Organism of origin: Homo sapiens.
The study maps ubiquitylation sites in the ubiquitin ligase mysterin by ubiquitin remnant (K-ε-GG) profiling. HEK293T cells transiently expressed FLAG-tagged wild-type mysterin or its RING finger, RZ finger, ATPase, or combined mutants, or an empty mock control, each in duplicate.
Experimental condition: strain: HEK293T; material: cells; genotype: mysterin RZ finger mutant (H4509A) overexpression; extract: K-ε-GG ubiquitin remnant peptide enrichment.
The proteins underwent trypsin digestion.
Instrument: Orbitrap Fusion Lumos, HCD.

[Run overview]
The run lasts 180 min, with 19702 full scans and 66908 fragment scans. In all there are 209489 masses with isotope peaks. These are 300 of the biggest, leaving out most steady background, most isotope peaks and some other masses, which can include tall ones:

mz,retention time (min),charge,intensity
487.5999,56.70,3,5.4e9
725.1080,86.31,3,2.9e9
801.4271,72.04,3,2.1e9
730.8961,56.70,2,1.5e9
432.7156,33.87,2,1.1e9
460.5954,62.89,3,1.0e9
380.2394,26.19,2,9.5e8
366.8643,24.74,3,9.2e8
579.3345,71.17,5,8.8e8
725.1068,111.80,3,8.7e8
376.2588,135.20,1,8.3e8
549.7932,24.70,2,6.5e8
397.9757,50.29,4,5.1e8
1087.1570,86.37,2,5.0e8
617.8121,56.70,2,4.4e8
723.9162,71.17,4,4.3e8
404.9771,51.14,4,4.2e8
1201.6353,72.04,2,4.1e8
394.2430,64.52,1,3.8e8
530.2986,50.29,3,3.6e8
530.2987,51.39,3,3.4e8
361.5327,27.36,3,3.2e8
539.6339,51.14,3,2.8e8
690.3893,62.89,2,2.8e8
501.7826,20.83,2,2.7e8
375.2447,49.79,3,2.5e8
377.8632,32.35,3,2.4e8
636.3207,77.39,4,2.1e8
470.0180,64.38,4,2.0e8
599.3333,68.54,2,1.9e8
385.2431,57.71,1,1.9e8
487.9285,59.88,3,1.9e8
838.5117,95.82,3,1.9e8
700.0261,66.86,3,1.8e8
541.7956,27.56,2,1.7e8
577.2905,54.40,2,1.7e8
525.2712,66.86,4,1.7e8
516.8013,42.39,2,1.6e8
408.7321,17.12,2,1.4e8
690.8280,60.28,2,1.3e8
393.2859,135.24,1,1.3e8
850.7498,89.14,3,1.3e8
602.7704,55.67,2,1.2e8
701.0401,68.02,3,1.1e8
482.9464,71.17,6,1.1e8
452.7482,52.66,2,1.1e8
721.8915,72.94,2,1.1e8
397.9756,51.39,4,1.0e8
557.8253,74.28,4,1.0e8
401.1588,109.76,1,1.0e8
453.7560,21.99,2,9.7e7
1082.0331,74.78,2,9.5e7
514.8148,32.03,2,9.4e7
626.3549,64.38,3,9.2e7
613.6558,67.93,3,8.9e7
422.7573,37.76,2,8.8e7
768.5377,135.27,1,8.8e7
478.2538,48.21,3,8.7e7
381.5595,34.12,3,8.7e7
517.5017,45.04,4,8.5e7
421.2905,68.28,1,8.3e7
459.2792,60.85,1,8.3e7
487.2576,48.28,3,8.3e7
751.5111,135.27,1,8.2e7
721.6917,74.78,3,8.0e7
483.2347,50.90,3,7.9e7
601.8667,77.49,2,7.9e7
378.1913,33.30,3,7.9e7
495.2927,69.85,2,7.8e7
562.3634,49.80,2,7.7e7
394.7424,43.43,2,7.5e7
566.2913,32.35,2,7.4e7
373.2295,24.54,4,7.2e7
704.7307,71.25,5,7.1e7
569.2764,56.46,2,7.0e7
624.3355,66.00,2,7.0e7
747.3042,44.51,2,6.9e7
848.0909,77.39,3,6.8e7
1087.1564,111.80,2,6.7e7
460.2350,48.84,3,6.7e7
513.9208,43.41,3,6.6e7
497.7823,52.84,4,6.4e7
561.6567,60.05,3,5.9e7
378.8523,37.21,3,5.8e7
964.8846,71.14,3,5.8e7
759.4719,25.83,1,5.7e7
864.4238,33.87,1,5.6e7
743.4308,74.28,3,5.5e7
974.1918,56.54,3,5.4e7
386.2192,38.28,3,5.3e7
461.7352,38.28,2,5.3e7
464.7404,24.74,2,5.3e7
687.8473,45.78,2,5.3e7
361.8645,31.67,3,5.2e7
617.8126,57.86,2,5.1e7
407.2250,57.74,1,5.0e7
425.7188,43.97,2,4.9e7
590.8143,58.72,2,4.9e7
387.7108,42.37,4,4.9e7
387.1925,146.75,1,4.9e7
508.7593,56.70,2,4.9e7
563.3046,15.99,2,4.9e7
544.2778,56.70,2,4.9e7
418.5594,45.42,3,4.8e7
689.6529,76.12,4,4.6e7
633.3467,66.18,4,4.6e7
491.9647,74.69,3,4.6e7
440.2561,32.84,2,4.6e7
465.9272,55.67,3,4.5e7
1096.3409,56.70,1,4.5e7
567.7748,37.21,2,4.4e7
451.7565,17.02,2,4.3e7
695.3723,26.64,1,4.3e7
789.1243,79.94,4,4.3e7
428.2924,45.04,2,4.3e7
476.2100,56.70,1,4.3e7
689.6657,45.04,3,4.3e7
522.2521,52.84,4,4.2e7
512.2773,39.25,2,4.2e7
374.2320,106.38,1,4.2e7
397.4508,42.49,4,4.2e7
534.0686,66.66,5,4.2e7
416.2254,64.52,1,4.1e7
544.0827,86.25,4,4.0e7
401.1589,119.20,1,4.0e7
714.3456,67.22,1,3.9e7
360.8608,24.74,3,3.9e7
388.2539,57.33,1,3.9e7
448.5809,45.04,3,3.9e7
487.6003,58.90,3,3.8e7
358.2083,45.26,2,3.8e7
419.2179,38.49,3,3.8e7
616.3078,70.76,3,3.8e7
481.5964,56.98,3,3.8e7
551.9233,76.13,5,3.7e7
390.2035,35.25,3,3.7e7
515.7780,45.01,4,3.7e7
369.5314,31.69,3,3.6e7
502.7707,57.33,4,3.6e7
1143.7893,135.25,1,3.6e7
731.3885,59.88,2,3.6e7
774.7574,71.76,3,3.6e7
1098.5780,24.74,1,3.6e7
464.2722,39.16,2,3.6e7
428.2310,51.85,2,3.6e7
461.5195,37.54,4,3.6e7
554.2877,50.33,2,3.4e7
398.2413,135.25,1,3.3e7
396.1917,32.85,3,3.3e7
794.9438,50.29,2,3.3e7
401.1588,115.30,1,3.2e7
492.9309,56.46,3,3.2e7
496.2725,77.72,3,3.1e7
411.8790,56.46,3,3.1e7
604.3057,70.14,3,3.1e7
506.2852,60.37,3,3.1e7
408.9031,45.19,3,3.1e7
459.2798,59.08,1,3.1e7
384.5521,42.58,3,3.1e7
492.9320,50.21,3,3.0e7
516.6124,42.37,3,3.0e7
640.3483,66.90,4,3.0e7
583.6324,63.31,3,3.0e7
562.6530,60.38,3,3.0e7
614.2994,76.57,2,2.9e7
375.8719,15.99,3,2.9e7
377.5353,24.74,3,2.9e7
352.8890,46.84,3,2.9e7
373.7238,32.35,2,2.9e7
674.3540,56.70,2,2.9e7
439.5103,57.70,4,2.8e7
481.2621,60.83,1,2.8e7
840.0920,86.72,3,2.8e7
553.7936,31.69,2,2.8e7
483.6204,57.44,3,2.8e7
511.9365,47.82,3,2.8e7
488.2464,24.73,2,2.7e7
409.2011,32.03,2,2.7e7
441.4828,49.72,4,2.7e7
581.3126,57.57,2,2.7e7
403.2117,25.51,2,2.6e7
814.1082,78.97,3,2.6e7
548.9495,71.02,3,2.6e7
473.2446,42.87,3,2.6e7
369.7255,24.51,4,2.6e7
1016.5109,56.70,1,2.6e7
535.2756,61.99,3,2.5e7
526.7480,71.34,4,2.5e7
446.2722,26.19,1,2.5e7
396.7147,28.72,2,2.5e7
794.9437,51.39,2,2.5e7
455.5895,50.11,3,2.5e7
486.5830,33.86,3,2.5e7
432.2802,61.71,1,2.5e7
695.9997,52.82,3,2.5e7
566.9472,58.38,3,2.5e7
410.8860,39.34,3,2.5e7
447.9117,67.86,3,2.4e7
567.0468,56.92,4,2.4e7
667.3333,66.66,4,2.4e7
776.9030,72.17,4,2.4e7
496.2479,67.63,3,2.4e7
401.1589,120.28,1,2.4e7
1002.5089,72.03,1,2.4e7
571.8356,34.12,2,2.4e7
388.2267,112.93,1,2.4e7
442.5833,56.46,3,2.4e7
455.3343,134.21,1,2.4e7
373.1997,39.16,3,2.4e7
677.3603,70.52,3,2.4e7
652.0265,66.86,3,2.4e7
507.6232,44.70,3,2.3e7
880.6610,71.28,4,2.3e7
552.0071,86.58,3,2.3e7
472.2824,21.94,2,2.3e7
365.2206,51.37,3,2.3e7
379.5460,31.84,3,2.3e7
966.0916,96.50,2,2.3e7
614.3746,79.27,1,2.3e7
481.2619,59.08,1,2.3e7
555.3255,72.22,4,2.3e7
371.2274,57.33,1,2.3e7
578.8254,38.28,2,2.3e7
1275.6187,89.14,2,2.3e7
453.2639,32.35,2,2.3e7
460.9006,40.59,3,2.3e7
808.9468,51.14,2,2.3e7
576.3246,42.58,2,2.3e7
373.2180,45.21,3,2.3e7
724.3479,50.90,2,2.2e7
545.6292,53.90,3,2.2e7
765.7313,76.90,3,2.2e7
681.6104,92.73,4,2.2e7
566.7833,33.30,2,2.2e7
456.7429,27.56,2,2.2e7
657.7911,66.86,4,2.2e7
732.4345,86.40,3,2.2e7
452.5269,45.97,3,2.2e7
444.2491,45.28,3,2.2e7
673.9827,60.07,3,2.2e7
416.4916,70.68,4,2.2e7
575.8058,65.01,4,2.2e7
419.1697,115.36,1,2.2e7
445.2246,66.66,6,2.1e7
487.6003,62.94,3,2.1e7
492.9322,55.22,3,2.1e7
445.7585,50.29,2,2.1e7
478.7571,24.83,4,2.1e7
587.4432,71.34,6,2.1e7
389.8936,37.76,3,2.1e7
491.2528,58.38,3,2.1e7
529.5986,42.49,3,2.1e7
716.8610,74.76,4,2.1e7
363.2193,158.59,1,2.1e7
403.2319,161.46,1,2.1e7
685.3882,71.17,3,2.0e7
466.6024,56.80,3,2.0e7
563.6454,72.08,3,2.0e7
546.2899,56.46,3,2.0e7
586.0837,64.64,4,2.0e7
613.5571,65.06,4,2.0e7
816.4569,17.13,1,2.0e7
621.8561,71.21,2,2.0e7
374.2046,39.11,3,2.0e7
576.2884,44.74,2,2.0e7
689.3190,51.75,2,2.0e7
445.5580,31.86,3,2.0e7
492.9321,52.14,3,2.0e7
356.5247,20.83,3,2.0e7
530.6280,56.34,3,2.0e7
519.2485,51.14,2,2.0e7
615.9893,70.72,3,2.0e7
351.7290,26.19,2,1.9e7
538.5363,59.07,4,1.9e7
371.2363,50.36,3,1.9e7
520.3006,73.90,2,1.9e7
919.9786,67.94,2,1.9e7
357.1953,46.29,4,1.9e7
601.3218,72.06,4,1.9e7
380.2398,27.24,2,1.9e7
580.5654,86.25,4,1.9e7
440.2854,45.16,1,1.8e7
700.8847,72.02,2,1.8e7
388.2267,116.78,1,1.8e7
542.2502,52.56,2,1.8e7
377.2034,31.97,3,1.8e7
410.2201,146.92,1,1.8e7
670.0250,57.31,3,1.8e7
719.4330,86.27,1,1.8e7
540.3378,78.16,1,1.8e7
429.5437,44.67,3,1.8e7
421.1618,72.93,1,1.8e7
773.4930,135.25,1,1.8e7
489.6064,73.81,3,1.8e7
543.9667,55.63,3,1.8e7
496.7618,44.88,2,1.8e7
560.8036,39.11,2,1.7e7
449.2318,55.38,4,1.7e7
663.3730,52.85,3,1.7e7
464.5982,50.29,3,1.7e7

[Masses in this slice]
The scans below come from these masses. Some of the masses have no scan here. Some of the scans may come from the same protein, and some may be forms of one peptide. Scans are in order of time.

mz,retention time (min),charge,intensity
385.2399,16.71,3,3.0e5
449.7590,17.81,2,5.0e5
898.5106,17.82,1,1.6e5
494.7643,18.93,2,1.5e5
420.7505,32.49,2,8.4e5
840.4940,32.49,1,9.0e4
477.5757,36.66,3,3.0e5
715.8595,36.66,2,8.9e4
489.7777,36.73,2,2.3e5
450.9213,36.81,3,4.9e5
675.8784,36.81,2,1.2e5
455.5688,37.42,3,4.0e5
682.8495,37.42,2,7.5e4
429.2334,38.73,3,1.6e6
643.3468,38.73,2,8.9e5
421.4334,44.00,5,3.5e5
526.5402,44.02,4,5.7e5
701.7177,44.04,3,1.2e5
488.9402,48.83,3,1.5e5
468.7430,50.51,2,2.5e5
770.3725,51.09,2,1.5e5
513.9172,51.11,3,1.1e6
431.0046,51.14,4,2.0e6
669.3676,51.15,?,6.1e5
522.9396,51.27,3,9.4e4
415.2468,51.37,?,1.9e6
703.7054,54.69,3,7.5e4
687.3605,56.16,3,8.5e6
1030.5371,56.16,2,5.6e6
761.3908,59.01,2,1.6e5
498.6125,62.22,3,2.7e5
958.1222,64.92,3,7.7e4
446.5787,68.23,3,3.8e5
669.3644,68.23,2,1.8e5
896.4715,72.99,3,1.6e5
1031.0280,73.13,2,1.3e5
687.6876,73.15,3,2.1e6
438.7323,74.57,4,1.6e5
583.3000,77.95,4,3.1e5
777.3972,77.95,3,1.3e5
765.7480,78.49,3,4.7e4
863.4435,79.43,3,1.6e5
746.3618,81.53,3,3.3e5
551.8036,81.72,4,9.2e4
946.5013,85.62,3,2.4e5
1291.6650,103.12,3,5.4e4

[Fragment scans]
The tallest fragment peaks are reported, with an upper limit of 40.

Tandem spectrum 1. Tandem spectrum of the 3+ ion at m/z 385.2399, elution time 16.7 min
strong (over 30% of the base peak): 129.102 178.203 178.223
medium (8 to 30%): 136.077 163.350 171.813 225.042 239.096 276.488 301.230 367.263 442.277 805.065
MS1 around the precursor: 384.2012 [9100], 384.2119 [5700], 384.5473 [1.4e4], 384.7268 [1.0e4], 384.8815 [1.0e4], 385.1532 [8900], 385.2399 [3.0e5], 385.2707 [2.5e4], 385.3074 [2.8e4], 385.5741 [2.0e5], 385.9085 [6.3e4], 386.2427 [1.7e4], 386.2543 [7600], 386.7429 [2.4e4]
Putative peptide: no reliable match

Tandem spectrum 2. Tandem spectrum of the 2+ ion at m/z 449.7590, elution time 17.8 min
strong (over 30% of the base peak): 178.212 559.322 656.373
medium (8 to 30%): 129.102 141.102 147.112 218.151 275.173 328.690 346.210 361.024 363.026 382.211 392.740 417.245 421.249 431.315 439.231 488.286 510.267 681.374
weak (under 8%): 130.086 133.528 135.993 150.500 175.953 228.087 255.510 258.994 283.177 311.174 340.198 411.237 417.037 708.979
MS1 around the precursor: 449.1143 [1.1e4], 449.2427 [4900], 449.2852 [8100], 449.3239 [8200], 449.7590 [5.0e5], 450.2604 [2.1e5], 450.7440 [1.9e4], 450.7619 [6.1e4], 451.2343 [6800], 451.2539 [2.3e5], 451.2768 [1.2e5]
Putative peptide: K(+114.04)PAAAAGAK, high
Source protein: Histone H1.4 (H1-4, P10412)
Peak annotations: 129.102 y_1-H2O | 130.086 y_1-NH3 | 147.112 y_1 | 218.151 y_2 | 275.173 y_3 | 311.174 int PAAA | 328.690 y_8^2 | 340.198 b_2 | 346.210 y_4 | 382.211 int PAAAA | 411.237 b_3 | 417.245 y_5 | 439.231 int PAAAAG | 488.286 y_6 | 559.322 y_7 | 656.373 y_8 | 681.374 b_7

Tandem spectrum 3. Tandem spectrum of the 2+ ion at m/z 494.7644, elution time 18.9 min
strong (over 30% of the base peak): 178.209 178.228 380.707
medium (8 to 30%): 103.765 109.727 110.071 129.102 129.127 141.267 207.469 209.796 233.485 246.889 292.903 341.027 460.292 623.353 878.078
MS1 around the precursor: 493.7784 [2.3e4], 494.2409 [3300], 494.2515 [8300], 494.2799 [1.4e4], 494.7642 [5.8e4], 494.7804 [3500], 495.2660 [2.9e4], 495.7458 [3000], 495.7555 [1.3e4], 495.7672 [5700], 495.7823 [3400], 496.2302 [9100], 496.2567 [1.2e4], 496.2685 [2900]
Putative peptide: LDHYK(+114.04)AK, medium; or LDHYKAK(+114.04), very low
Localization is not certain.
Source protein: Serine/threonine-protein phosphatase PGAM5, mitochondrial (PGAM5, Q96HS1)
Peak annotations, taking the likeliest candidate: 110.071 imm(H) | 129.102 y_1-H2O | 380.707 y_5^2 | 460.292 y_3 | 623.353 y_4

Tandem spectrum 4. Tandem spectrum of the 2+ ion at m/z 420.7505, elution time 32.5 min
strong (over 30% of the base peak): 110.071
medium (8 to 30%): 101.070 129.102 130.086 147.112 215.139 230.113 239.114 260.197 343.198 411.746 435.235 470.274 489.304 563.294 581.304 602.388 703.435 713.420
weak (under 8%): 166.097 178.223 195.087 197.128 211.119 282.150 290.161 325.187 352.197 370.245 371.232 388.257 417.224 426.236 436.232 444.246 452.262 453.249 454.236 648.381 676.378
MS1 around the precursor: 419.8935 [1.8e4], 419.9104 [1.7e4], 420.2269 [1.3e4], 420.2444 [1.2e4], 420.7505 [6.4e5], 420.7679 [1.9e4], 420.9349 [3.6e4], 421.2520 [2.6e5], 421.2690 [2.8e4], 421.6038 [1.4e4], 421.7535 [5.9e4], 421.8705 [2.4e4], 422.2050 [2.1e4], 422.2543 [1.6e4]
Putative peptide: HTLTQIK, high
Source protein: T-complex protein 1 subunit zeta (CCT6A, P40227)
Peak annotations: 101.070 imm(Q) | 110.071 imm(H) | 129.102 y_1-H2O | 130.086 y_1-NH3 | 147.112 y_1 | 197.128 int TL-H2O | 211.119 a_2 | 215.139 int TL | 230.113 int TQ | 239.114 b_2 | 260.197 y_2 | 282.150 b_5-H2O^2 | 325.187 int LTQ-H2O | 343.198 int LTQ | 352.197 b_3 | 370.245 y_3-H2O | 371.232 y_3-NH3 | 388.257 y_3 | 411.746 parent-H2O^2 | 435.235 b_4-H2O | 444.246 int TLTQ | 453.249 b_4 | 489.304 y_4 | 563.294 b_5-H2O | 581.304 b_5 | 602.388 y_5 | 676.378 b_6-H2O | 703.435 y_6

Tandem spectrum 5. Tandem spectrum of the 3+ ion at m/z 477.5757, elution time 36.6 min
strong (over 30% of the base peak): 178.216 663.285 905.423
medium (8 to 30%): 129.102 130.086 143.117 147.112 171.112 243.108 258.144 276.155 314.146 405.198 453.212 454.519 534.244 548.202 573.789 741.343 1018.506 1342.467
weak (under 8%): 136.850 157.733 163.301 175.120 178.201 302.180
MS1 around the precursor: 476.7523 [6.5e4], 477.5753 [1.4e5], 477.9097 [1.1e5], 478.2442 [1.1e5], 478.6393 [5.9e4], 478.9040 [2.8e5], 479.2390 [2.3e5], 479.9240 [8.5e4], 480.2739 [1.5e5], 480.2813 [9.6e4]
Putative peptide: VANQIK(+114.04)EEEEK, high
Source protein: SEC23-interacting protein (SEC23IP, Q9Y6Y8)
Peak annotations: 129.102 y_1-H2O | 130.086 y_1-NH3 | 143.117 a_2 | 147.112 y_1 | 171.112 b_2 | 243.108 int NQ | 258.144 y_2-H2O | 276.155 y_2 | 314.146 int ANQ | 405.198 y_3 | 453.212 y_6^2 | 534.244 y_4 | 573.789 y_8^2 | 663.285 y_5 | 905.423 y_6 | 1018.506 y_7

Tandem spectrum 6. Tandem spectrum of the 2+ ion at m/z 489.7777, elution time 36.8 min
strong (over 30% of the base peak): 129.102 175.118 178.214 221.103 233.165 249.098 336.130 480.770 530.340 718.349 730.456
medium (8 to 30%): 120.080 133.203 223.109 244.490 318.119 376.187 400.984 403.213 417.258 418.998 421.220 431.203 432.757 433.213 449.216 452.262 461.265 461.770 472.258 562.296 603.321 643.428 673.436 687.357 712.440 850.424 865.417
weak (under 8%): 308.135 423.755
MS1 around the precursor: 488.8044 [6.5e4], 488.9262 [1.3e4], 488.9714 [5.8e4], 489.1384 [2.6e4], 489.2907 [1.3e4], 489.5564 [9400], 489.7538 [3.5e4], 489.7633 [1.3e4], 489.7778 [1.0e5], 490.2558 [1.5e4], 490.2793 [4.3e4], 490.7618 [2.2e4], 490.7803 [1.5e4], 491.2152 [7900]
Putative peptide: (-17.03)-QHSLLK(+114.04)R, high
Source protein: Small ribosomal subunit protein uS19 (RPS15, P62841)
Peak annotations: 175.118 y_1 | 221.103 a_2 | 249.098 b_2 | 308.135 a_3 | 318.119 b_3-H2O | 336.130 b_3 | 417.258 y_2 | 421.220 a_4 | 431.203 b_4-H2O | 449.216 b_4 | 480.770 parent-H2O^2 | 530.340 y_3 | 562.296 b_5 | 643.428 y_4 | 712.440 y_5-H2O | 730.456 y_5

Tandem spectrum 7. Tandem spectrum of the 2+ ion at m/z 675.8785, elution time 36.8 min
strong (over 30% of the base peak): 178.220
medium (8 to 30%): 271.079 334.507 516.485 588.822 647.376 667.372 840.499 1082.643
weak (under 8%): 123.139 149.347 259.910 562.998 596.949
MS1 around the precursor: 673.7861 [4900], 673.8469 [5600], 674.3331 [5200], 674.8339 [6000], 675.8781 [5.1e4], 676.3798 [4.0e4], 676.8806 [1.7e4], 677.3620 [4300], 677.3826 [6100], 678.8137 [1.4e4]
Putative peptide: GPNK(+114.04)HTLTQIK, fairly high
Source protein: T-complex protein 1 subunit zeta (CCT6A, P40227)
Peak annotations: 647.376 y_10^2 | 667.372 parent-NH3^2 | 840.499 y_7 | 1082.643 y_8

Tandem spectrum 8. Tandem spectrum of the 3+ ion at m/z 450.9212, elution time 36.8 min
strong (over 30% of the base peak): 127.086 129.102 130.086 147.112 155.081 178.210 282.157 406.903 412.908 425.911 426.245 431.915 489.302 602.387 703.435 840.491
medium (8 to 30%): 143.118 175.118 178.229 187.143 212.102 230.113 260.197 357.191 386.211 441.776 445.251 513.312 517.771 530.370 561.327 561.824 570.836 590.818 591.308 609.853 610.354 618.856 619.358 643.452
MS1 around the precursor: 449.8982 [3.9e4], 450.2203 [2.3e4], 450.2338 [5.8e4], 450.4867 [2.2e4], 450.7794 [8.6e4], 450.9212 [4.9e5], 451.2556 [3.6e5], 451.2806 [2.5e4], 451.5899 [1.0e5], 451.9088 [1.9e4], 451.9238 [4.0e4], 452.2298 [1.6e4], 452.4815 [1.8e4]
Compared with scan 4, this peptide measures about 510.26 Da heavier. Recurring here: that scan's y_1, y_2, y_4, y_5 and y_6.
Putative peptide: GPNK(+114.04)HTLTQIK, high
Source protein: T-complex protein 1 subunit zeta (CCT6A, P40227)
Peak annotations: 127.086 a_2 | 129.102 y_1-H2O | 130.086 y_1-NH3 | 147.112 y_1 | 155.081 b_2 | 260.197 y_2 | 431.915 y_10^3 | 445.251 parent-NH3^3 | 489.302 y_4 | 602.387 y_5 | 703.435 y_6 | 840.491 y_7

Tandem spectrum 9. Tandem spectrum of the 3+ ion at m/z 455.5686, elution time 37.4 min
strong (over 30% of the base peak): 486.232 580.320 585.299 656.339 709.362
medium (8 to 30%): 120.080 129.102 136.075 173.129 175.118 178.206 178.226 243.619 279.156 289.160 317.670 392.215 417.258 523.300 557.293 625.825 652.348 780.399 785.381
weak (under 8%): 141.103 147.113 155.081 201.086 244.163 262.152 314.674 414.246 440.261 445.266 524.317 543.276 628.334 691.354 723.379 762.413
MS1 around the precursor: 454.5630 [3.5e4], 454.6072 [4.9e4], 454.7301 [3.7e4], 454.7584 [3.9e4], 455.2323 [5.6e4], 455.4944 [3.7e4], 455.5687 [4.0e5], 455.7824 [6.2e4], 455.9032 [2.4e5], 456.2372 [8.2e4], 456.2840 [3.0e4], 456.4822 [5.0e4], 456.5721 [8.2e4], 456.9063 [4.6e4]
Putative peptide: VRDDVAEYK(+114.04)R, high
Source protein: Bystin (BYSL, Q13895)
Peak annotations: 120.080 b_2-NH3^2 | 136.075 imm(Y) | 175.118 y_1 | 201.086 int AE | 243.619 b_4^2 | 417.258 y_2 | 486.232 b_4 | 580.320 y_3 | 585.299 b_5 | 656.339 b_6 | 691.354 y_4-H2O | 709.362 y_4 | 780.399 y_5 | 785.381 b_7

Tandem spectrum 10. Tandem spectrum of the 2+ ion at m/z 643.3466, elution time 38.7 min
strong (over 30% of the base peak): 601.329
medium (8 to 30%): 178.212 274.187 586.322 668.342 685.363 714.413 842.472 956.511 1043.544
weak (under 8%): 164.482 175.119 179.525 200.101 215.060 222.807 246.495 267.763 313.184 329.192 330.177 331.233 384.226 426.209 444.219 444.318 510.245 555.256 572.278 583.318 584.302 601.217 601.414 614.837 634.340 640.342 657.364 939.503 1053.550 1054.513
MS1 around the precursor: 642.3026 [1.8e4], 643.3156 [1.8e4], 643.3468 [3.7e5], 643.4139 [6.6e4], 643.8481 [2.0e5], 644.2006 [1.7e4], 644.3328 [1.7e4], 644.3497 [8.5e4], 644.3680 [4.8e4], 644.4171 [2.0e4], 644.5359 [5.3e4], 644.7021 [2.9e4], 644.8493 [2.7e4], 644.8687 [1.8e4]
Putative peptide: K(+114.04)SNQIPTEVR, high
Source protein: FUN14 domain-containing protein 2 (FUNDC2, Q9BWH2)
Peak annotations: 175.119 y_1 | 274.187 y_2 | 330.177 b_2 | 426.209 b_3-H2O | 444.219 b_3 | 555.256 b_4-NH3 | 572.278 b_4 | 583.318 y_5-H2O | 584.302 y_5-NH3 | 601.329 y_5 | 634.340 parent-H2O^2 | 657.364 a_5 | 668.342 b_5-NH3 | 685.363 b_5 | 714.413 y_6 | 842.472 y_7 | 956.511 y_8 | 1043.544 y_9

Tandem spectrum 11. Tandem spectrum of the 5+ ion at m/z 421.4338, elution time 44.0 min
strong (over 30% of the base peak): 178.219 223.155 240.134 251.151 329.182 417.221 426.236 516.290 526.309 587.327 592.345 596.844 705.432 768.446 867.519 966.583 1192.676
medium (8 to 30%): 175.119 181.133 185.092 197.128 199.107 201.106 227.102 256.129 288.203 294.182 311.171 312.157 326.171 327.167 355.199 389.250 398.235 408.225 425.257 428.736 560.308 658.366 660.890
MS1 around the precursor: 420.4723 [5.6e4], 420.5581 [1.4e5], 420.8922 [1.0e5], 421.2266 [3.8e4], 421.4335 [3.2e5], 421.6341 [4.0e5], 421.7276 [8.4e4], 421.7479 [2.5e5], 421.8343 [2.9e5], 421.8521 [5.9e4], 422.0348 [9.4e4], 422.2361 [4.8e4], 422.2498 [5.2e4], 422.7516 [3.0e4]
Putative peptide: KEAPPMEKPEVVK(+114.04)THLR, high
Source protein: Small ribosomal subunit protein uS19 (RPS15, P62841)
Peak annotations: 175.119 y_1 | 199.107 int PE-CO | 223.155 int HL-CO | 227.102 int PE | 240.134 b_2-H2O | 251.151 int HL | 288.203 y_2 | 311.171 b_3-H2O | 312.157 b_3-NH3 | 326.171 int PEV | 329.182 b_3 | 355.199 int EKP | 398.235 y_9^3 | 408.225 b_4-H2O | 425.257 y_3 | 426.236 b_4 | 526.309 y_4 | 596.844 y_9^2 | 660.890 y_10^2 | 768.446 y_5 | 867.519 y_6 | 966.583 y_7 | 1192.676 y_9

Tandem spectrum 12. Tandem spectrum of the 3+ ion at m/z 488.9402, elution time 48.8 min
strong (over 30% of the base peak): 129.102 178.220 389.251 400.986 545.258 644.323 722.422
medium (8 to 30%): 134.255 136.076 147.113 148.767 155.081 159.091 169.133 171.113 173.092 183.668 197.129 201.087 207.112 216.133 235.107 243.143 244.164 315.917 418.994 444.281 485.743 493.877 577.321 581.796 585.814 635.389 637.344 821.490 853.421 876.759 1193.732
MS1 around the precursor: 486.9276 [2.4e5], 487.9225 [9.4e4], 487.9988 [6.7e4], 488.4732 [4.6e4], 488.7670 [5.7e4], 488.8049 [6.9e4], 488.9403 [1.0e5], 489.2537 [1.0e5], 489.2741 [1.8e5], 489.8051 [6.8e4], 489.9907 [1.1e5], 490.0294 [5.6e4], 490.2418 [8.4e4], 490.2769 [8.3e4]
Putative peptide: SKAEEVVSFVK(+114.04)K, high
Source protein: FUN14 domain-containing protein 2 (FUNDC2, Q9BWH2)
Peak annotations: 129.102 y_1-H2O | 147.113 y_1 | 216.133 b_2 | 389.251 y_2 | 545.258 b_5 | 635.389 y_4 | 644.323 b_6 | 722.422 y_5 | 821.490 y_6

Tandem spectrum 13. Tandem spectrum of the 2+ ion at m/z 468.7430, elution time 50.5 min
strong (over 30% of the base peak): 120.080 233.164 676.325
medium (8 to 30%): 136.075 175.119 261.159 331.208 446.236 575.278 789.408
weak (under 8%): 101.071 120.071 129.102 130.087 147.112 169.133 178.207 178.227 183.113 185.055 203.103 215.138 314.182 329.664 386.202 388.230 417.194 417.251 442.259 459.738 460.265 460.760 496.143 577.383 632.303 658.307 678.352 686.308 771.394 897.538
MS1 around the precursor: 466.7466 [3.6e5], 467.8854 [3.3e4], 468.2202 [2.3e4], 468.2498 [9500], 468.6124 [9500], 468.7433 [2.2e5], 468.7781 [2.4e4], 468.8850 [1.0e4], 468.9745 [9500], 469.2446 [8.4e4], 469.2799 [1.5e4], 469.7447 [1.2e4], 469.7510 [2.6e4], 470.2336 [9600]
Putative peptide: FIETNQGK, medium
Source protein: Armadillo-like helical domain containing protein 1 (ARMH1, Q6PIY5), if the peptide is right
Peak annotations: 101.071 imm(Q) | 120.080 imm(F) | 129.102 y_1-H2O | 130.087 y_1-NH3 | 147.112 y_1 | 233.164 a_2 | 261.159 b_2 | 314.182 y_3-H2O | 329.664 y_6-H2O^2 | 386.202 y_7-H2O^2 | 446.236 y_4 | 459.738 parent-H2O^2 | 676.325 y_6 | 771.394 y_7-H2O | 789.408 y_7

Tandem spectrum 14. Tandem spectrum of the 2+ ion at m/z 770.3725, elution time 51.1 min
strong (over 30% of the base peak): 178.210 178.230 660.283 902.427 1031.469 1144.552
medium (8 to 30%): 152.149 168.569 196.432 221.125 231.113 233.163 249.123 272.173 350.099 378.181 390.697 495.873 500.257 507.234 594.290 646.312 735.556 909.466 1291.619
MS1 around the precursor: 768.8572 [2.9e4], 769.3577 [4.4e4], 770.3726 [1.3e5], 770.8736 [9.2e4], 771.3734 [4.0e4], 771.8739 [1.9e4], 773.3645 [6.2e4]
Putative peptide: FTFIEK(+114.04)C(+57.02)NNPR, high
Source protein: T-complex protein 1 subunit zeta (CCT6A, P40227)
Peak annotations: 221.125 a_2 | 231.113 b_2-H2O | 249.123 b_2 | 272.173 y_2 | 378.181 b_3-H2O | 500.257 y_4 | 507.234 y_7-H2O^2 | 646.312 y_9^2 | 660.283 y_5 | 902.427 y_6 | 1031.469 y_7 | 1144.552 y_8 | 1291.619 y_9

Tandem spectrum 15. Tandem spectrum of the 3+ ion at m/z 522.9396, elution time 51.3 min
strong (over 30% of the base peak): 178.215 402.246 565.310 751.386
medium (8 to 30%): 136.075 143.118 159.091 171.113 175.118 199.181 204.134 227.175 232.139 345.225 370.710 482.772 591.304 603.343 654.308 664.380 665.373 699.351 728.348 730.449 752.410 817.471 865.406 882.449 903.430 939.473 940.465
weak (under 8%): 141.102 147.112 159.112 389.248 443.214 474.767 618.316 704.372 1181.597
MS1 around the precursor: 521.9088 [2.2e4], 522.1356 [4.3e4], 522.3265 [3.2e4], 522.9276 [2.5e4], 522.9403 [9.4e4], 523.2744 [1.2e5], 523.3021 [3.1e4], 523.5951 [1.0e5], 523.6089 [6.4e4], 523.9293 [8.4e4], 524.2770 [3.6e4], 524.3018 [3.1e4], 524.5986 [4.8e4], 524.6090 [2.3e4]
Putative peptide: VASQK(+114.04)GMSVYGLGR, high
Source protein: Calponin-3 (CNN3, Q15417)
Peak annotations: 136.075 imm(Y) | 143.118 a_2 | 171.113 b_2 | 175.118 y_1 | 232.139 y_2 | 345.225 y_3 | 402.246 y_4 | 443.214 b_8-H2O^2 | 565.310 y_5 | 591.304 y_10^2 | 664.380 y_6 | 882.449 y_8 | 903.430 b_8 | 939.473 y_9 | 1181.597 y_10

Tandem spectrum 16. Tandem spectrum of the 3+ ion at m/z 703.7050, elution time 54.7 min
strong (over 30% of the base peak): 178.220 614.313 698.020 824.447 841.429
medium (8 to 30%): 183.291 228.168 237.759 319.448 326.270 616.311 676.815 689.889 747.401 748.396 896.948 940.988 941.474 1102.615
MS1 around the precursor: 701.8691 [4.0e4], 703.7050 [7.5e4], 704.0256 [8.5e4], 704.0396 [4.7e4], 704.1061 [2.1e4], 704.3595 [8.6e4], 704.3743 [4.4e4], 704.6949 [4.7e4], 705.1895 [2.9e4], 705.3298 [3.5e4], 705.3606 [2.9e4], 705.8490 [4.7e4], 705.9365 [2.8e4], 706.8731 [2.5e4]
Putative peptide: K(+114.04)GQEVC(+57.02)VKIEPIPGESPK, low; or KGQEVC(+57.02)VK(+114.04)IEPIPGESPK, very low
Localization is not certain.
Source protein: Eukaryotic translation initiation factor 5B (EIF5B, O60841), if the peptide is right
Peak annotations, taking the likeliest candidate: 228.168 int VK | 614.313 y_6 | 698.020 parent-NH3^3 | 748.396 b_12^2 | 824.447 y_8 | 841.429 y_15^2 | 896.948 y_16-NH3^2

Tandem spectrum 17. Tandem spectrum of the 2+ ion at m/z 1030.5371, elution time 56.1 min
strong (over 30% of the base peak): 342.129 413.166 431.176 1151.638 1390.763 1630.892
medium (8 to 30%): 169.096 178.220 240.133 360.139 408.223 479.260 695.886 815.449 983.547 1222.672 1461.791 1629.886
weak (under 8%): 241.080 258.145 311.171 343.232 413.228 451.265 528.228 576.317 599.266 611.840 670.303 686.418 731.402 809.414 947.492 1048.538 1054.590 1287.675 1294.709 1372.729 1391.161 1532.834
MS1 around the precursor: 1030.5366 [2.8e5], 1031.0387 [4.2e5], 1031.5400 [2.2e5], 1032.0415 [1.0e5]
Putative peptide: (+42.01)-SETAPAAPAAPAPAEK(+114.04)TPVK, high
Source protein: Histone H1.4 (H1-4, P10412)
Peak annotations: 169.096 int AP | 240.133 int APA | 241.080 b_2-H2O | 311.171 int APAA | 342.129 b_3-H2O | 343.232 y_3 | 360.139 b_3 | 408.223 int PAAPA | 413.166 b_4-H2O | 431.176 b_4 | 479.260 int PAAPAA | 528.228 b_5 | 576.317 y_10^2 | 599.266 b_6 | 611.840 y_11^2 | 670.303 b_7 | 686.418 y_5 | 695.886 y_13^2 | 731.402 y_14^2 | 815.449 y_6 | 983.547 y_8 | 1054.590 y_9 | 1151.638 y_10 | 1222.672 y_11 | 1390.763 y_13 | 1461.791 y_14 | 1532.834 y_15 | 1629.886 y_16 | 1630.892 y_16+i

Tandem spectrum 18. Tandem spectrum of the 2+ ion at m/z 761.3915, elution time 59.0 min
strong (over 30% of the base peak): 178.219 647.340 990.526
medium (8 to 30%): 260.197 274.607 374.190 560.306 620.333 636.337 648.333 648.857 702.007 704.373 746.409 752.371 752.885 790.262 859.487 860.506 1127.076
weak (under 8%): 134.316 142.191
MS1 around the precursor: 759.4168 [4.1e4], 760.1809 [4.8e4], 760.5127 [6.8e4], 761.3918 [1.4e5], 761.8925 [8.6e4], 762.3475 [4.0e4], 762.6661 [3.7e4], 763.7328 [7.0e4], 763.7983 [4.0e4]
Putative peptide: GTMK(+114.04)MLVSGAGDIK, fairly high
Source protein: T-complex protein 1 subunit zeta (CCT6A, P40227) (or a close relative)
Peak annotations: 260.197 y_2 | 560.306 y_6 | 647.340 y_7 | 746.409 y_8 | 752.885 parent-NH3^2 | 859.487 y_9 | 990.526 y_10

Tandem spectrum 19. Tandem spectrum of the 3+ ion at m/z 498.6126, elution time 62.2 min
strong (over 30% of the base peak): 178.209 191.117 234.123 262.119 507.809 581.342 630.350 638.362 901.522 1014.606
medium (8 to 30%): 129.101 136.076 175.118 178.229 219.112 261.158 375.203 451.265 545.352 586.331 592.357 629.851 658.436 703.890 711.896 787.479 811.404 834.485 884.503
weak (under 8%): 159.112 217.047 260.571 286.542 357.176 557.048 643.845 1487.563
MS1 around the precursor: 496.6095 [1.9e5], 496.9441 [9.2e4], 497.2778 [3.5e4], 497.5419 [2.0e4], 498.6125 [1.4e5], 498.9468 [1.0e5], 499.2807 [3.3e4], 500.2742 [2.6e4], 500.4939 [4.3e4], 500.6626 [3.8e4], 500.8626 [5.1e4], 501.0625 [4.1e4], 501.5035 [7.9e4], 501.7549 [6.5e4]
Putative peptide: AFNFLNEIKK(+114.04)R, low; or AFNFLNEIK(+114.04)KR, low
Localization is not certain.
Source protein: Vesicle-associated membrane protein 7 (VAMP7, P51809)
Peak annotations, taking the likeliest candidate: 175.118 y_1 | 191.117 a_2 | 219.112 b_2 | 234.123 int FN-CO | 261.158 int FL | 262.119 int FN | 357.176 int LNE | 375.203 int NFL | 451.265 y_6^2 | 507.809 y_7^2 | 545.352 y_3 | 581.342 y_8^2 | 629.851 y_9-NH3^2 | 630.350 y_9-NH3^2+i | 638.362 y_9^2 | 658.436 y_4 | 711.896 y_10^2 | 787.479 y_5 | 884.503 y_6-NH3 | 901.522 y_6 | 1014.606 y_7

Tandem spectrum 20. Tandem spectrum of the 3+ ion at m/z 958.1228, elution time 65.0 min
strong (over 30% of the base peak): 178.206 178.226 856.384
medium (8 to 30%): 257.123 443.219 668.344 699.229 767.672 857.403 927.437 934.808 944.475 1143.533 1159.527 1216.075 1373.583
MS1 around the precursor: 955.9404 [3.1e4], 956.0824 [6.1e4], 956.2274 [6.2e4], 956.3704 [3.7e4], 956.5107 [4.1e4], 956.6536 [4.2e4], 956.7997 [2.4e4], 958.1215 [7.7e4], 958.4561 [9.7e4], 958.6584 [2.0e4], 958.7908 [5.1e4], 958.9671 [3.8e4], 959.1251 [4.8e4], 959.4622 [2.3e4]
Putative peptide: AGQSVIGLQMGTNK(+114.04)C(+57.02)ASQAGMTAYGTR, low
Source protein: Calponin-3 (CNN3, Q15417), if the peptide is right
Peak annotations: 257.123 b_3 | 443.219 b_5 | 668.344 y_6 | 856.384 y_8 | 857.403 b_16-NH3^2 | 927.437 y_9 | 1373.583 y_13

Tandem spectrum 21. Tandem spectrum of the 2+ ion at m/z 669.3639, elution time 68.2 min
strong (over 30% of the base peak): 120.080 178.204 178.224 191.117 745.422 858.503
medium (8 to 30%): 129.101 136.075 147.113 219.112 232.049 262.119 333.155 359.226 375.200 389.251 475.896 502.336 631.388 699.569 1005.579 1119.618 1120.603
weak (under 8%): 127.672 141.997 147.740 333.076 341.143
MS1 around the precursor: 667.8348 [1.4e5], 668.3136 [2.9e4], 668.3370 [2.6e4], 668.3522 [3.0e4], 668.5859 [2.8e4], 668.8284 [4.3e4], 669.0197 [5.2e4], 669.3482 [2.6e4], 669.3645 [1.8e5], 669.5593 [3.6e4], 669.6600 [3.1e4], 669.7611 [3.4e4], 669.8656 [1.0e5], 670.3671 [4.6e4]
Putative peptide: AFNFLNEIK(+114.04)K, high
Source protein: Vesicle-associated membrane protein 7 (VAMP7, P51809)
Peak annotations: 120.080 imm(F) | 129.101 y_1-H2O | 147.113 y_1 | 191.117 a_2 | 219.112 b_2 | 262.119 int FN | 333.155 b_3 | 389.251 y_2 | 502.336 y_3 | 631.388 y_4 | 745.422 y_5 | 858.503 y_6 | 1005.579 y_7 | 1119.618 y_8

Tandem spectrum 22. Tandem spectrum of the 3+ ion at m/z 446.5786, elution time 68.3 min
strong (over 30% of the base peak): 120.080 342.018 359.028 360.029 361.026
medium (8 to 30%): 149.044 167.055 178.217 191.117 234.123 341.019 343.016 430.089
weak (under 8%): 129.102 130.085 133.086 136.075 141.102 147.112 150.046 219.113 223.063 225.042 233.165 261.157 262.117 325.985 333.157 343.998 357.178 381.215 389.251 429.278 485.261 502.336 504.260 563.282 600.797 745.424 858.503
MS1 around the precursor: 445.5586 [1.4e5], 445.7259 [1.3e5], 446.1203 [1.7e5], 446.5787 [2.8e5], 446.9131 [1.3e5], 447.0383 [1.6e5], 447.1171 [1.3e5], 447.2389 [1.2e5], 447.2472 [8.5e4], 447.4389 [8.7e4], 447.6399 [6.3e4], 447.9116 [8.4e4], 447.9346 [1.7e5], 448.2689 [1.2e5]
The same neutral mass as scan 21, at another charge and at about the same time. Shared peaks include scan 21's b_2, b_3, y_1, y_2, y_3, y_5 and y_6.
Putative peptide: AFNFLNEIK(+114.04)K, high
Source protein: Vesicle-associated membrane protein 7 (VAMP7, P51809)
Peak annotations: 120.080 imm(F) | 129.102 y_1-H2O | 130.085 y_1-NH3 | 147.112 y_1 | 191.117 a_2 | 219.113 b_2 | 333.157 b_3 | 389.251 y_2 | 502.336 y_3 | 745.424 y_5 | 858.503 y_6

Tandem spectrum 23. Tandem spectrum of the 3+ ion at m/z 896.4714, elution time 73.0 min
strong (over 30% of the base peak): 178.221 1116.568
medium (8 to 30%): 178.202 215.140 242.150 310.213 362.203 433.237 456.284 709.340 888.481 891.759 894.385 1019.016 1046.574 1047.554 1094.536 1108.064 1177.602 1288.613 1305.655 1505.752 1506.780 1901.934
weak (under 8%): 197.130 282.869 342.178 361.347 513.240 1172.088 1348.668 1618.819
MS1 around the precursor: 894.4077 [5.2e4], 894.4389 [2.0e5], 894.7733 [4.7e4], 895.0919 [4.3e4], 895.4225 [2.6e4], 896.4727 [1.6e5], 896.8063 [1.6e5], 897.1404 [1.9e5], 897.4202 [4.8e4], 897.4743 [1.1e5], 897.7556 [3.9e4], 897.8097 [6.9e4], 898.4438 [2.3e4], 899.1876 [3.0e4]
Putative peptide: LTLQPVDNSTISLQMGTNK(+114.04)VASQK, fairly high
Source protein: Calponin-3 (CNN3, Q15417)
Peak annotations: 197.130 b_2-H2O | 215.140 b_2 | 242.150 int LQ | 310.213 b_3-H2O | 362.203 y_3 | 433.237 y_4 | 456.284 b_4 | 888.481 y_7 | 1046.574 y_9 | 1108.064 y_20-NH3^2 | 1116.568 y_20^2 | 1172.088 y_21-NH3^2 | 1177.602 y_10 | 1288.613 y_11-NH3 | 1305.655 y_11 | 1505.752 y_13

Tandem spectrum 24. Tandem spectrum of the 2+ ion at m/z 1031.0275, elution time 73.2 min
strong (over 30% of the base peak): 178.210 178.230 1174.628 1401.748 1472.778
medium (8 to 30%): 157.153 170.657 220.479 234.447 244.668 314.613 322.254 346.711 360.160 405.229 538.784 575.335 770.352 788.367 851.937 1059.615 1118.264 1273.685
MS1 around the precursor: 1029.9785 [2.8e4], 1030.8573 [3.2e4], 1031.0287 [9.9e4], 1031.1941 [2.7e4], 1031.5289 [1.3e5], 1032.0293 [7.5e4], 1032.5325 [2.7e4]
Putative peptide: VMETQAQVDELK(+114.04)GIMVR, high
Source protein: Vesicle-associated membrane protein 7 (VAMP7, P51809)
Peak annotations: 360.160 b_3 | 405.229 y_3 | 575.335 y_5 | 770.352 b_7-H2O | 788.367 b_7 | 1059.615 y_8 | 1174.628 y_9 | 1273.685 y_10 | 1401.748 y_11 | 1472.778 y_12

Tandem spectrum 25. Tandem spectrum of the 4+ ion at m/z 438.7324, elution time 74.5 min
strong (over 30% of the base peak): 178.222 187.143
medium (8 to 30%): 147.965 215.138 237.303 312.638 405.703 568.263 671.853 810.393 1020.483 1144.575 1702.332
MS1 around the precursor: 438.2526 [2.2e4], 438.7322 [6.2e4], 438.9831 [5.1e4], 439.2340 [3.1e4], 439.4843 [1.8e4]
Putative peptide: TLISDIEAVK(+114.04)AGHHF, low
Source protein: Tetraspanin-14 (TSPAN14, Q8NG11), if the peptide is right
Peak annotations: 187.143 a_2 | 215.138 b_2 | 405.703 y_6^2 | 568.263 y_5 | 810.393 y_6

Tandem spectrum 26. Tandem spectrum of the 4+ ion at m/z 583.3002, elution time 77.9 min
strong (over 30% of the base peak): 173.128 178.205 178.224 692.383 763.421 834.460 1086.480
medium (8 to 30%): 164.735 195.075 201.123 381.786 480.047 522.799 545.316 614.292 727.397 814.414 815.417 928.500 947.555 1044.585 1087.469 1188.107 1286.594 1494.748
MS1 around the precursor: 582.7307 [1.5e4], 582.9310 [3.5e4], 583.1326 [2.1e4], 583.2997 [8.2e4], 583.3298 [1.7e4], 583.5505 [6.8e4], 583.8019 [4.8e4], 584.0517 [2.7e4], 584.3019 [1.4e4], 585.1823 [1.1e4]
Putative peptide: TVLEHYALEDDPLAAFK(+114.04)QR, fairly high
Source protein: Mitochondrial import inner membrane translocase subunit TIM50 (TIMM50, Q3ZCQ8)
Peak annotations: 173.128 a_2 | 201.123 b_2 | 522.799 y_8^2 | 545.316 y_3 | 692.383 y_4 | 763.421 y_5 | 814.414 b_7 | 834.460 y_6 | 947.555 y_7 | 1044.585 y_8 | 1286.594 b_11

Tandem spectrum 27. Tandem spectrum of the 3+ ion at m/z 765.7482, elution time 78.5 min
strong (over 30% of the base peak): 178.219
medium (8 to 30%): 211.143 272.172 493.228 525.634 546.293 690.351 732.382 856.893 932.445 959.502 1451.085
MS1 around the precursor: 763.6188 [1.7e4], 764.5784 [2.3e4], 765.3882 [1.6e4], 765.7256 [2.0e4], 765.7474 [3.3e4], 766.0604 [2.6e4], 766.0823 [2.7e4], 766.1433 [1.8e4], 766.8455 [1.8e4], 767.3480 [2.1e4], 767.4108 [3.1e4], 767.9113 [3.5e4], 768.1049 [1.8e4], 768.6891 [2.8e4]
Putative peptide: IPPAIK(+114.04)SANSELGGIWSVGQR picked at isotope +1, low
Source protein: COP9 signalosome complex subunit 8 (COPS8, Q99627), if the peptide is right
Peak annotations: 211.143 b_2 | 546.293 y_5 | 732.382 y_6 | 959.502 y_9

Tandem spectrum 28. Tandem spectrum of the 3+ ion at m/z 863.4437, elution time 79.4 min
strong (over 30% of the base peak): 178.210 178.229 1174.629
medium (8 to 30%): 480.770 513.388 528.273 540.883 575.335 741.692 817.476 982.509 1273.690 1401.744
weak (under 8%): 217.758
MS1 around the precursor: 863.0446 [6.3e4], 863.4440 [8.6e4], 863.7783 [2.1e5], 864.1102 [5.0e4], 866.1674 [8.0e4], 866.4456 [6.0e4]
Putative peptide: GLDK(+114.04)VMETQAQVDELK(+114.04)GIMVR, low
Source protein: Vesicle-associated membrane protein 7 (VAMP7, P51809), if the peptide is right
Peak annotations: 528.273 b_4 | 575.335 y_5 | 817.476 y_6 | 1174.629 y_9 | 1273.690 y_10 | 1401.744 y_11

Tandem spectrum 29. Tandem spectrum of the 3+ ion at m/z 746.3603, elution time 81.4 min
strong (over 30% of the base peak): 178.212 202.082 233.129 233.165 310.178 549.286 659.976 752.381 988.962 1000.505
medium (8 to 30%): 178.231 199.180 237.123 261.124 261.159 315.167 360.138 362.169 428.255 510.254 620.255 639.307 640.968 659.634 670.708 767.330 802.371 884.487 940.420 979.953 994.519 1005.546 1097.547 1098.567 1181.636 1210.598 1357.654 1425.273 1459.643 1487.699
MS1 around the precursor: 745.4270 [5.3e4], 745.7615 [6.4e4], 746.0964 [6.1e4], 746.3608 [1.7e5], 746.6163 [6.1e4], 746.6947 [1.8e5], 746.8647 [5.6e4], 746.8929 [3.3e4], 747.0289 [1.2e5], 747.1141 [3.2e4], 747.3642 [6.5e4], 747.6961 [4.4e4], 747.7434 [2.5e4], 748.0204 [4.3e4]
Putative peptide: FIPYTEEFSEK(+114.04)LEAEYK, high
Source protein: SEC23-interacting protein (SEC23IP, Q9Y6Y8)
Peak annotations: 233.165 a_2 | 261.159 b_2 | 310.178 y_2 | 360.138 int TEE | 362.169 int PYT | 510.254 y_4 | 620.255 int PYTEE | 639.307 y_5 | 752.381 y_6 | 940.420 y_14^2 | 979.953 y_15-H2O^2 | 988.962 y_15^2 | 994.519 y_7 | 1210.598 y_9 | 1357.654 y_10

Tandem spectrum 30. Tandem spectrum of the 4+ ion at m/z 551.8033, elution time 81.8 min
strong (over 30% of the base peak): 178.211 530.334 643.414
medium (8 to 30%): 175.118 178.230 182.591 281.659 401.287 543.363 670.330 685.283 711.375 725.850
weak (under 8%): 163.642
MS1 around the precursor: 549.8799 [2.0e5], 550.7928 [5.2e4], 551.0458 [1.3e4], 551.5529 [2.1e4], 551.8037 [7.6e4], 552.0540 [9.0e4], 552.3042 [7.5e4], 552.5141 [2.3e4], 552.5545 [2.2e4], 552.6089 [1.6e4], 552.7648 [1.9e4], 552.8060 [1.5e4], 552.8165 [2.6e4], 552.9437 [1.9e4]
Putative peptide: YK(+114.04)ADLATDQKEALLELLR, very low; or YKADLATDQK(+114.04)EALLELLR, very low
Localization is not certain.
Source protein: Bystin (BYSL, Q13895), if the peptide is right
Peak annotations, taking the likeliest candidate: 175.118 y_1 | 401.287 y_3 | 530.334 y_4 | 643.414 y_5

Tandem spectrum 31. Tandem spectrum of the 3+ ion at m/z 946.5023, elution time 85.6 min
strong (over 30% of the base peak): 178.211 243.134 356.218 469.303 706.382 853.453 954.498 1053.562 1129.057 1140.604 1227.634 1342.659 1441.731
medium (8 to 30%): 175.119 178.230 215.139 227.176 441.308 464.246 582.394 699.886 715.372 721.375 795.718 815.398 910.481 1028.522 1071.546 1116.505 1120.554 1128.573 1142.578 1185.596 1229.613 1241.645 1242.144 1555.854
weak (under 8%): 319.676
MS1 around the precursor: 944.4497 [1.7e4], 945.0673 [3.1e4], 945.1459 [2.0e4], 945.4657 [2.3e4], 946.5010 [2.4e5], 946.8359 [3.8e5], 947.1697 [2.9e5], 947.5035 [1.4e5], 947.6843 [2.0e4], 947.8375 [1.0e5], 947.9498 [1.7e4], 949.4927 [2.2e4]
Putative peptide: LELLIDK(+114.04)TENLVDSSVTFK(+114.04)TTSR, medium
Source protein: Vesicle-associated membrane protein 7 (VAMP7, P51809), if the peptide is right
Peak annotations: 175.119 y_1 | 215.139 a_2 | 227.176 int LL | 243.134 b_2 | 356.218 b_3 | 441.308 a_4 | 464.246 y_4 | 469.303 b_4 | 582.394 b_5 | 706.382 y_5 | 721.375 y_12^2 | 853.453 y_6 | 954.498 y_7 | 1053.562 y_8 | 1128.573 y_18^2 | 1140.604 y_9 | 1227.634 y_10 | 1241.645 y_20^2 | 1242.144 y_20^2+i | 1342.659 y_11 | 1441.731 y_12

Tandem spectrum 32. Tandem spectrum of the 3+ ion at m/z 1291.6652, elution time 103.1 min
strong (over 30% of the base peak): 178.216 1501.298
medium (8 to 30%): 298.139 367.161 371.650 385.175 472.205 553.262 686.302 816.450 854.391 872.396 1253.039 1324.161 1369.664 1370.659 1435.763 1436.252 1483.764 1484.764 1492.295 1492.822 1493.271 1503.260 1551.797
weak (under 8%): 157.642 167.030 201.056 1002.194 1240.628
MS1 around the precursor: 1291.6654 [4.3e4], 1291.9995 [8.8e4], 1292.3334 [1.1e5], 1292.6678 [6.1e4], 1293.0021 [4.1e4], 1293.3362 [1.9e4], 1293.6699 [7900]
Putative peptide: TAEPAESSVPPVTSIGIDNLGLK(+114.04)LEENLQETHSAVL, low
Source protein: Solute carrier family 35 member F2 (SLC35F2, Q8IXU6), if the peptide is right
Peak annotations: 298.139 int AEP | 385.175 int PAES | 472.205 int PAESS | 686.302 b_7 | 854.391 b_9-H2O | 872.396 b_9 | 1240.628 y_11 | 1369.664 y_12 | 1370.659 y_12+i | 1492.295 y_27-H2O^2 | 1501.298 y_27^2

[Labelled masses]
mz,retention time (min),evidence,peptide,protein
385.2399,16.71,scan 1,unknown,-
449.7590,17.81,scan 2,K(+114.04)PAAAAGAK,H1-4
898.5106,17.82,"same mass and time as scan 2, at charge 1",K(+114.04)PAAAAGAK,H1-4
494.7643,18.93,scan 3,LDHYK(+114.04)AK (site uncertain),PGAM5
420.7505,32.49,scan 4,HTLTQIK,CCT6A
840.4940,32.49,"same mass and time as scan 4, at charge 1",HTLTQIK,CCT6A
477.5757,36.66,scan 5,VANQIK(+114.04)EEEEK,SEC23IP
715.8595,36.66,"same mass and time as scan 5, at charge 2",VANQIK(+114.04)EEEEK,SEC23IP
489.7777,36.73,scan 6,(-17.03)-QHSLLK(+114.04)R,RPS15
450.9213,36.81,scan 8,GPNK(+114.04)HTLTQIK,CCT6A
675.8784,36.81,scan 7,GPNK(+114.04)HTLTQIK,CCT6A
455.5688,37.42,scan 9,VRDDVAEYK(+114.04)R,BYSL
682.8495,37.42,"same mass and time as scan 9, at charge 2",VRDDVAEYK(+114.04)R,BYSL
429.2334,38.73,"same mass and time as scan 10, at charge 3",K(+114.04)SNQIPTEVR,FUNDC2
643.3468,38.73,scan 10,K(+114.04)SNQIPTEVR,FUNDC2
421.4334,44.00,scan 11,KEAPPMEKPEVVK(+114.04)THLR,RPS15
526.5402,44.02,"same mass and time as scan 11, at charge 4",KEAPPMEKPEVVK(+114.04)THLR,RPS15
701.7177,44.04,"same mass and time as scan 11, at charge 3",KEAPPMEKPEVVK(+114.04)THLR,RPS15
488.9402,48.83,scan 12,SKAEEVVSFVK(+114.04)K,FUNDC2
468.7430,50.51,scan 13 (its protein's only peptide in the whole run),FIETNQGK (uncertain),"ARMH1, if the peptide is right (rests on one peptide)"
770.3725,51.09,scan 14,FTFIEK(+114.04)C(+57.02)NNPR,CCT6A
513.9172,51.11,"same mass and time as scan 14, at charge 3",FTFIEK(+114.04)C(+57.02)NNPR,CCT6A
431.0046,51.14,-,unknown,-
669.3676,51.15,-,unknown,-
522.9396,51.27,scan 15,VASQK(+114.04)GMSVYGLGR,CNN3
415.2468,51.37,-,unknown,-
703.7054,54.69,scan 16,K(+114.04)GQEVC(+57.02)VKIEPIPGESPK (uncertain),"EIF5B, if the peptide is right"
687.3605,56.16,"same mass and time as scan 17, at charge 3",(+42.01)-SETAPAAPAAPAPAEK(+114.04)TPVK,H1-4
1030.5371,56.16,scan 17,(+42.01)-SETAPAAPAAPAPAEK(+114.04)TPVK,H1-4
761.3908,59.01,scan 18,GTMK(+114.04)MLVSGAGDIK,CCT6A (or a close relative)
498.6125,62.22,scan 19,AFNFLNEIKK(+114.04)R (site uncertain),VAMP7
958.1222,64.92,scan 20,AGQSVIGLQMGTNK(+114.04)C(+57.02)ASQAGMTAYGTR (uncertain),"CNN3, if the peptide is right"
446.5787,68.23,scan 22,AFNFLNEIK(+114.04)K,VAMP7
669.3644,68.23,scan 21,AFNFLNEIK(+114.04)K,VAMP7
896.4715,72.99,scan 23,LTLQPVDNSTISLQMGTNK(+114.04)VASQK,CNN3
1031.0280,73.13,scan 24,VMETQAQVDELK(+114.04)GIMVR,VAMP7
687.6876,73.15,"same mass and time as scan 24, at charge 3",VMETQAQVDELK(+114.04)GIMVR,VAMP7
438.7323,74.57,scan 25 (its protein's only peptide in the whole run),TLISDIEAVK(+114.04)AGHHF (uncertain),"TSPAN14, if the peptide is right (rests on one peptide)"
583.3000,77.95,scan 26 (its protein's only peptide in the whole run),TVLEHYALEDDPLAAFK(+114.04)QR,TIMM50 (rests on one peptide)
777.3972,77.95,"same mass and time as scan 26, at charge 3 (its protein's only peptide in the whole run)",TVLEHYALEDDPLAAFK(+114.04)QR,TIMM50 (rests on one peptide)
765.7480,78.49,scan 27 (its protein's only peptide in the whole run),IPPAIK(+114.04)SANSELGGIWSVGQR picked at isotope +1 (uncertain),"COPS8, if the peptide is right (rests on one peptide)"
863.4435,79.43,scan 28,GLDK(+114.04)VMETQAQVDELK(+114.04)GIMVR (only a guess),"VAMP7, if the peptide is right"
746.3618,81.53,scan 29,FIPYTEEFSEK(+114.04)LEAEYK,SEC23IP
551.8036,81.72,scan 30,YK(+114.04)ADLATDQKEALLELLR (only a guess),"BYSL, if the peptide is right"
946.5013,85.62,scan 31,LELLIDK(+114.04)TENLVDSSVTFK(+114.04)TTSR (uncertain),"VAMP7, if the peptide is right"
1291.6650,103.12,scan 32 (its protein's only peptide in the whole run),TAEPAESSVPPVTSIGIDNLGLK(+114.04)LEENLQETHSAVL (uncertain),"SLC35F2, if the peptide is right (rests on one peptide)"

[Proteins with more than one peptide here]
- Scans 2 and 17: 2 peptides of Histone H1.4 (H1-4, P10412). These scans cover residues 2-21 and 160-168 of its 219 residues.
- Scans 4, 7, 8, 14 and 18: 4 peptides of T-complex protein 1 subunit zeta (CCT6A, P40227). These scans cover residues 42-55, 360-370 and 378-388 of its 531 residues. 1 of the peptides could also come from a close relative.
- Scans 5 and 29: 2 peptides of SEC23-interacting protein (SEC23IP, Q9Y6Y8). These scans cover residues 355-371 and 905-915 of its 1000 residues.
- Scans 6 and 11: 2 peptides of Small ribosomal subunit protein uS19 (RPS15, P62841). These scans cover residues 53-59 and 65-81 of its 145 residues.
- Scans 10 and 12: 2 peptides of FUN14 domain-containing protein 2 (FUNDC2, Q9BWH2). These scans cover residues 150-171 of its 189 residues.
- Scans 15 and 23: 2 peptides of Calponin-3 (CNN3, Q15417). These scans cover residues 233-265 of its 329 residues. Scan 20 may belong here too.
- Scans 19, 21, 22 and 24: 3 peptides of Vesicle-associated membrane protein 7 (VAMP7, P51809). These scans cover residues 75-85 and 126-142 of its 220 residues. Scans 28 and 31 may belong here too.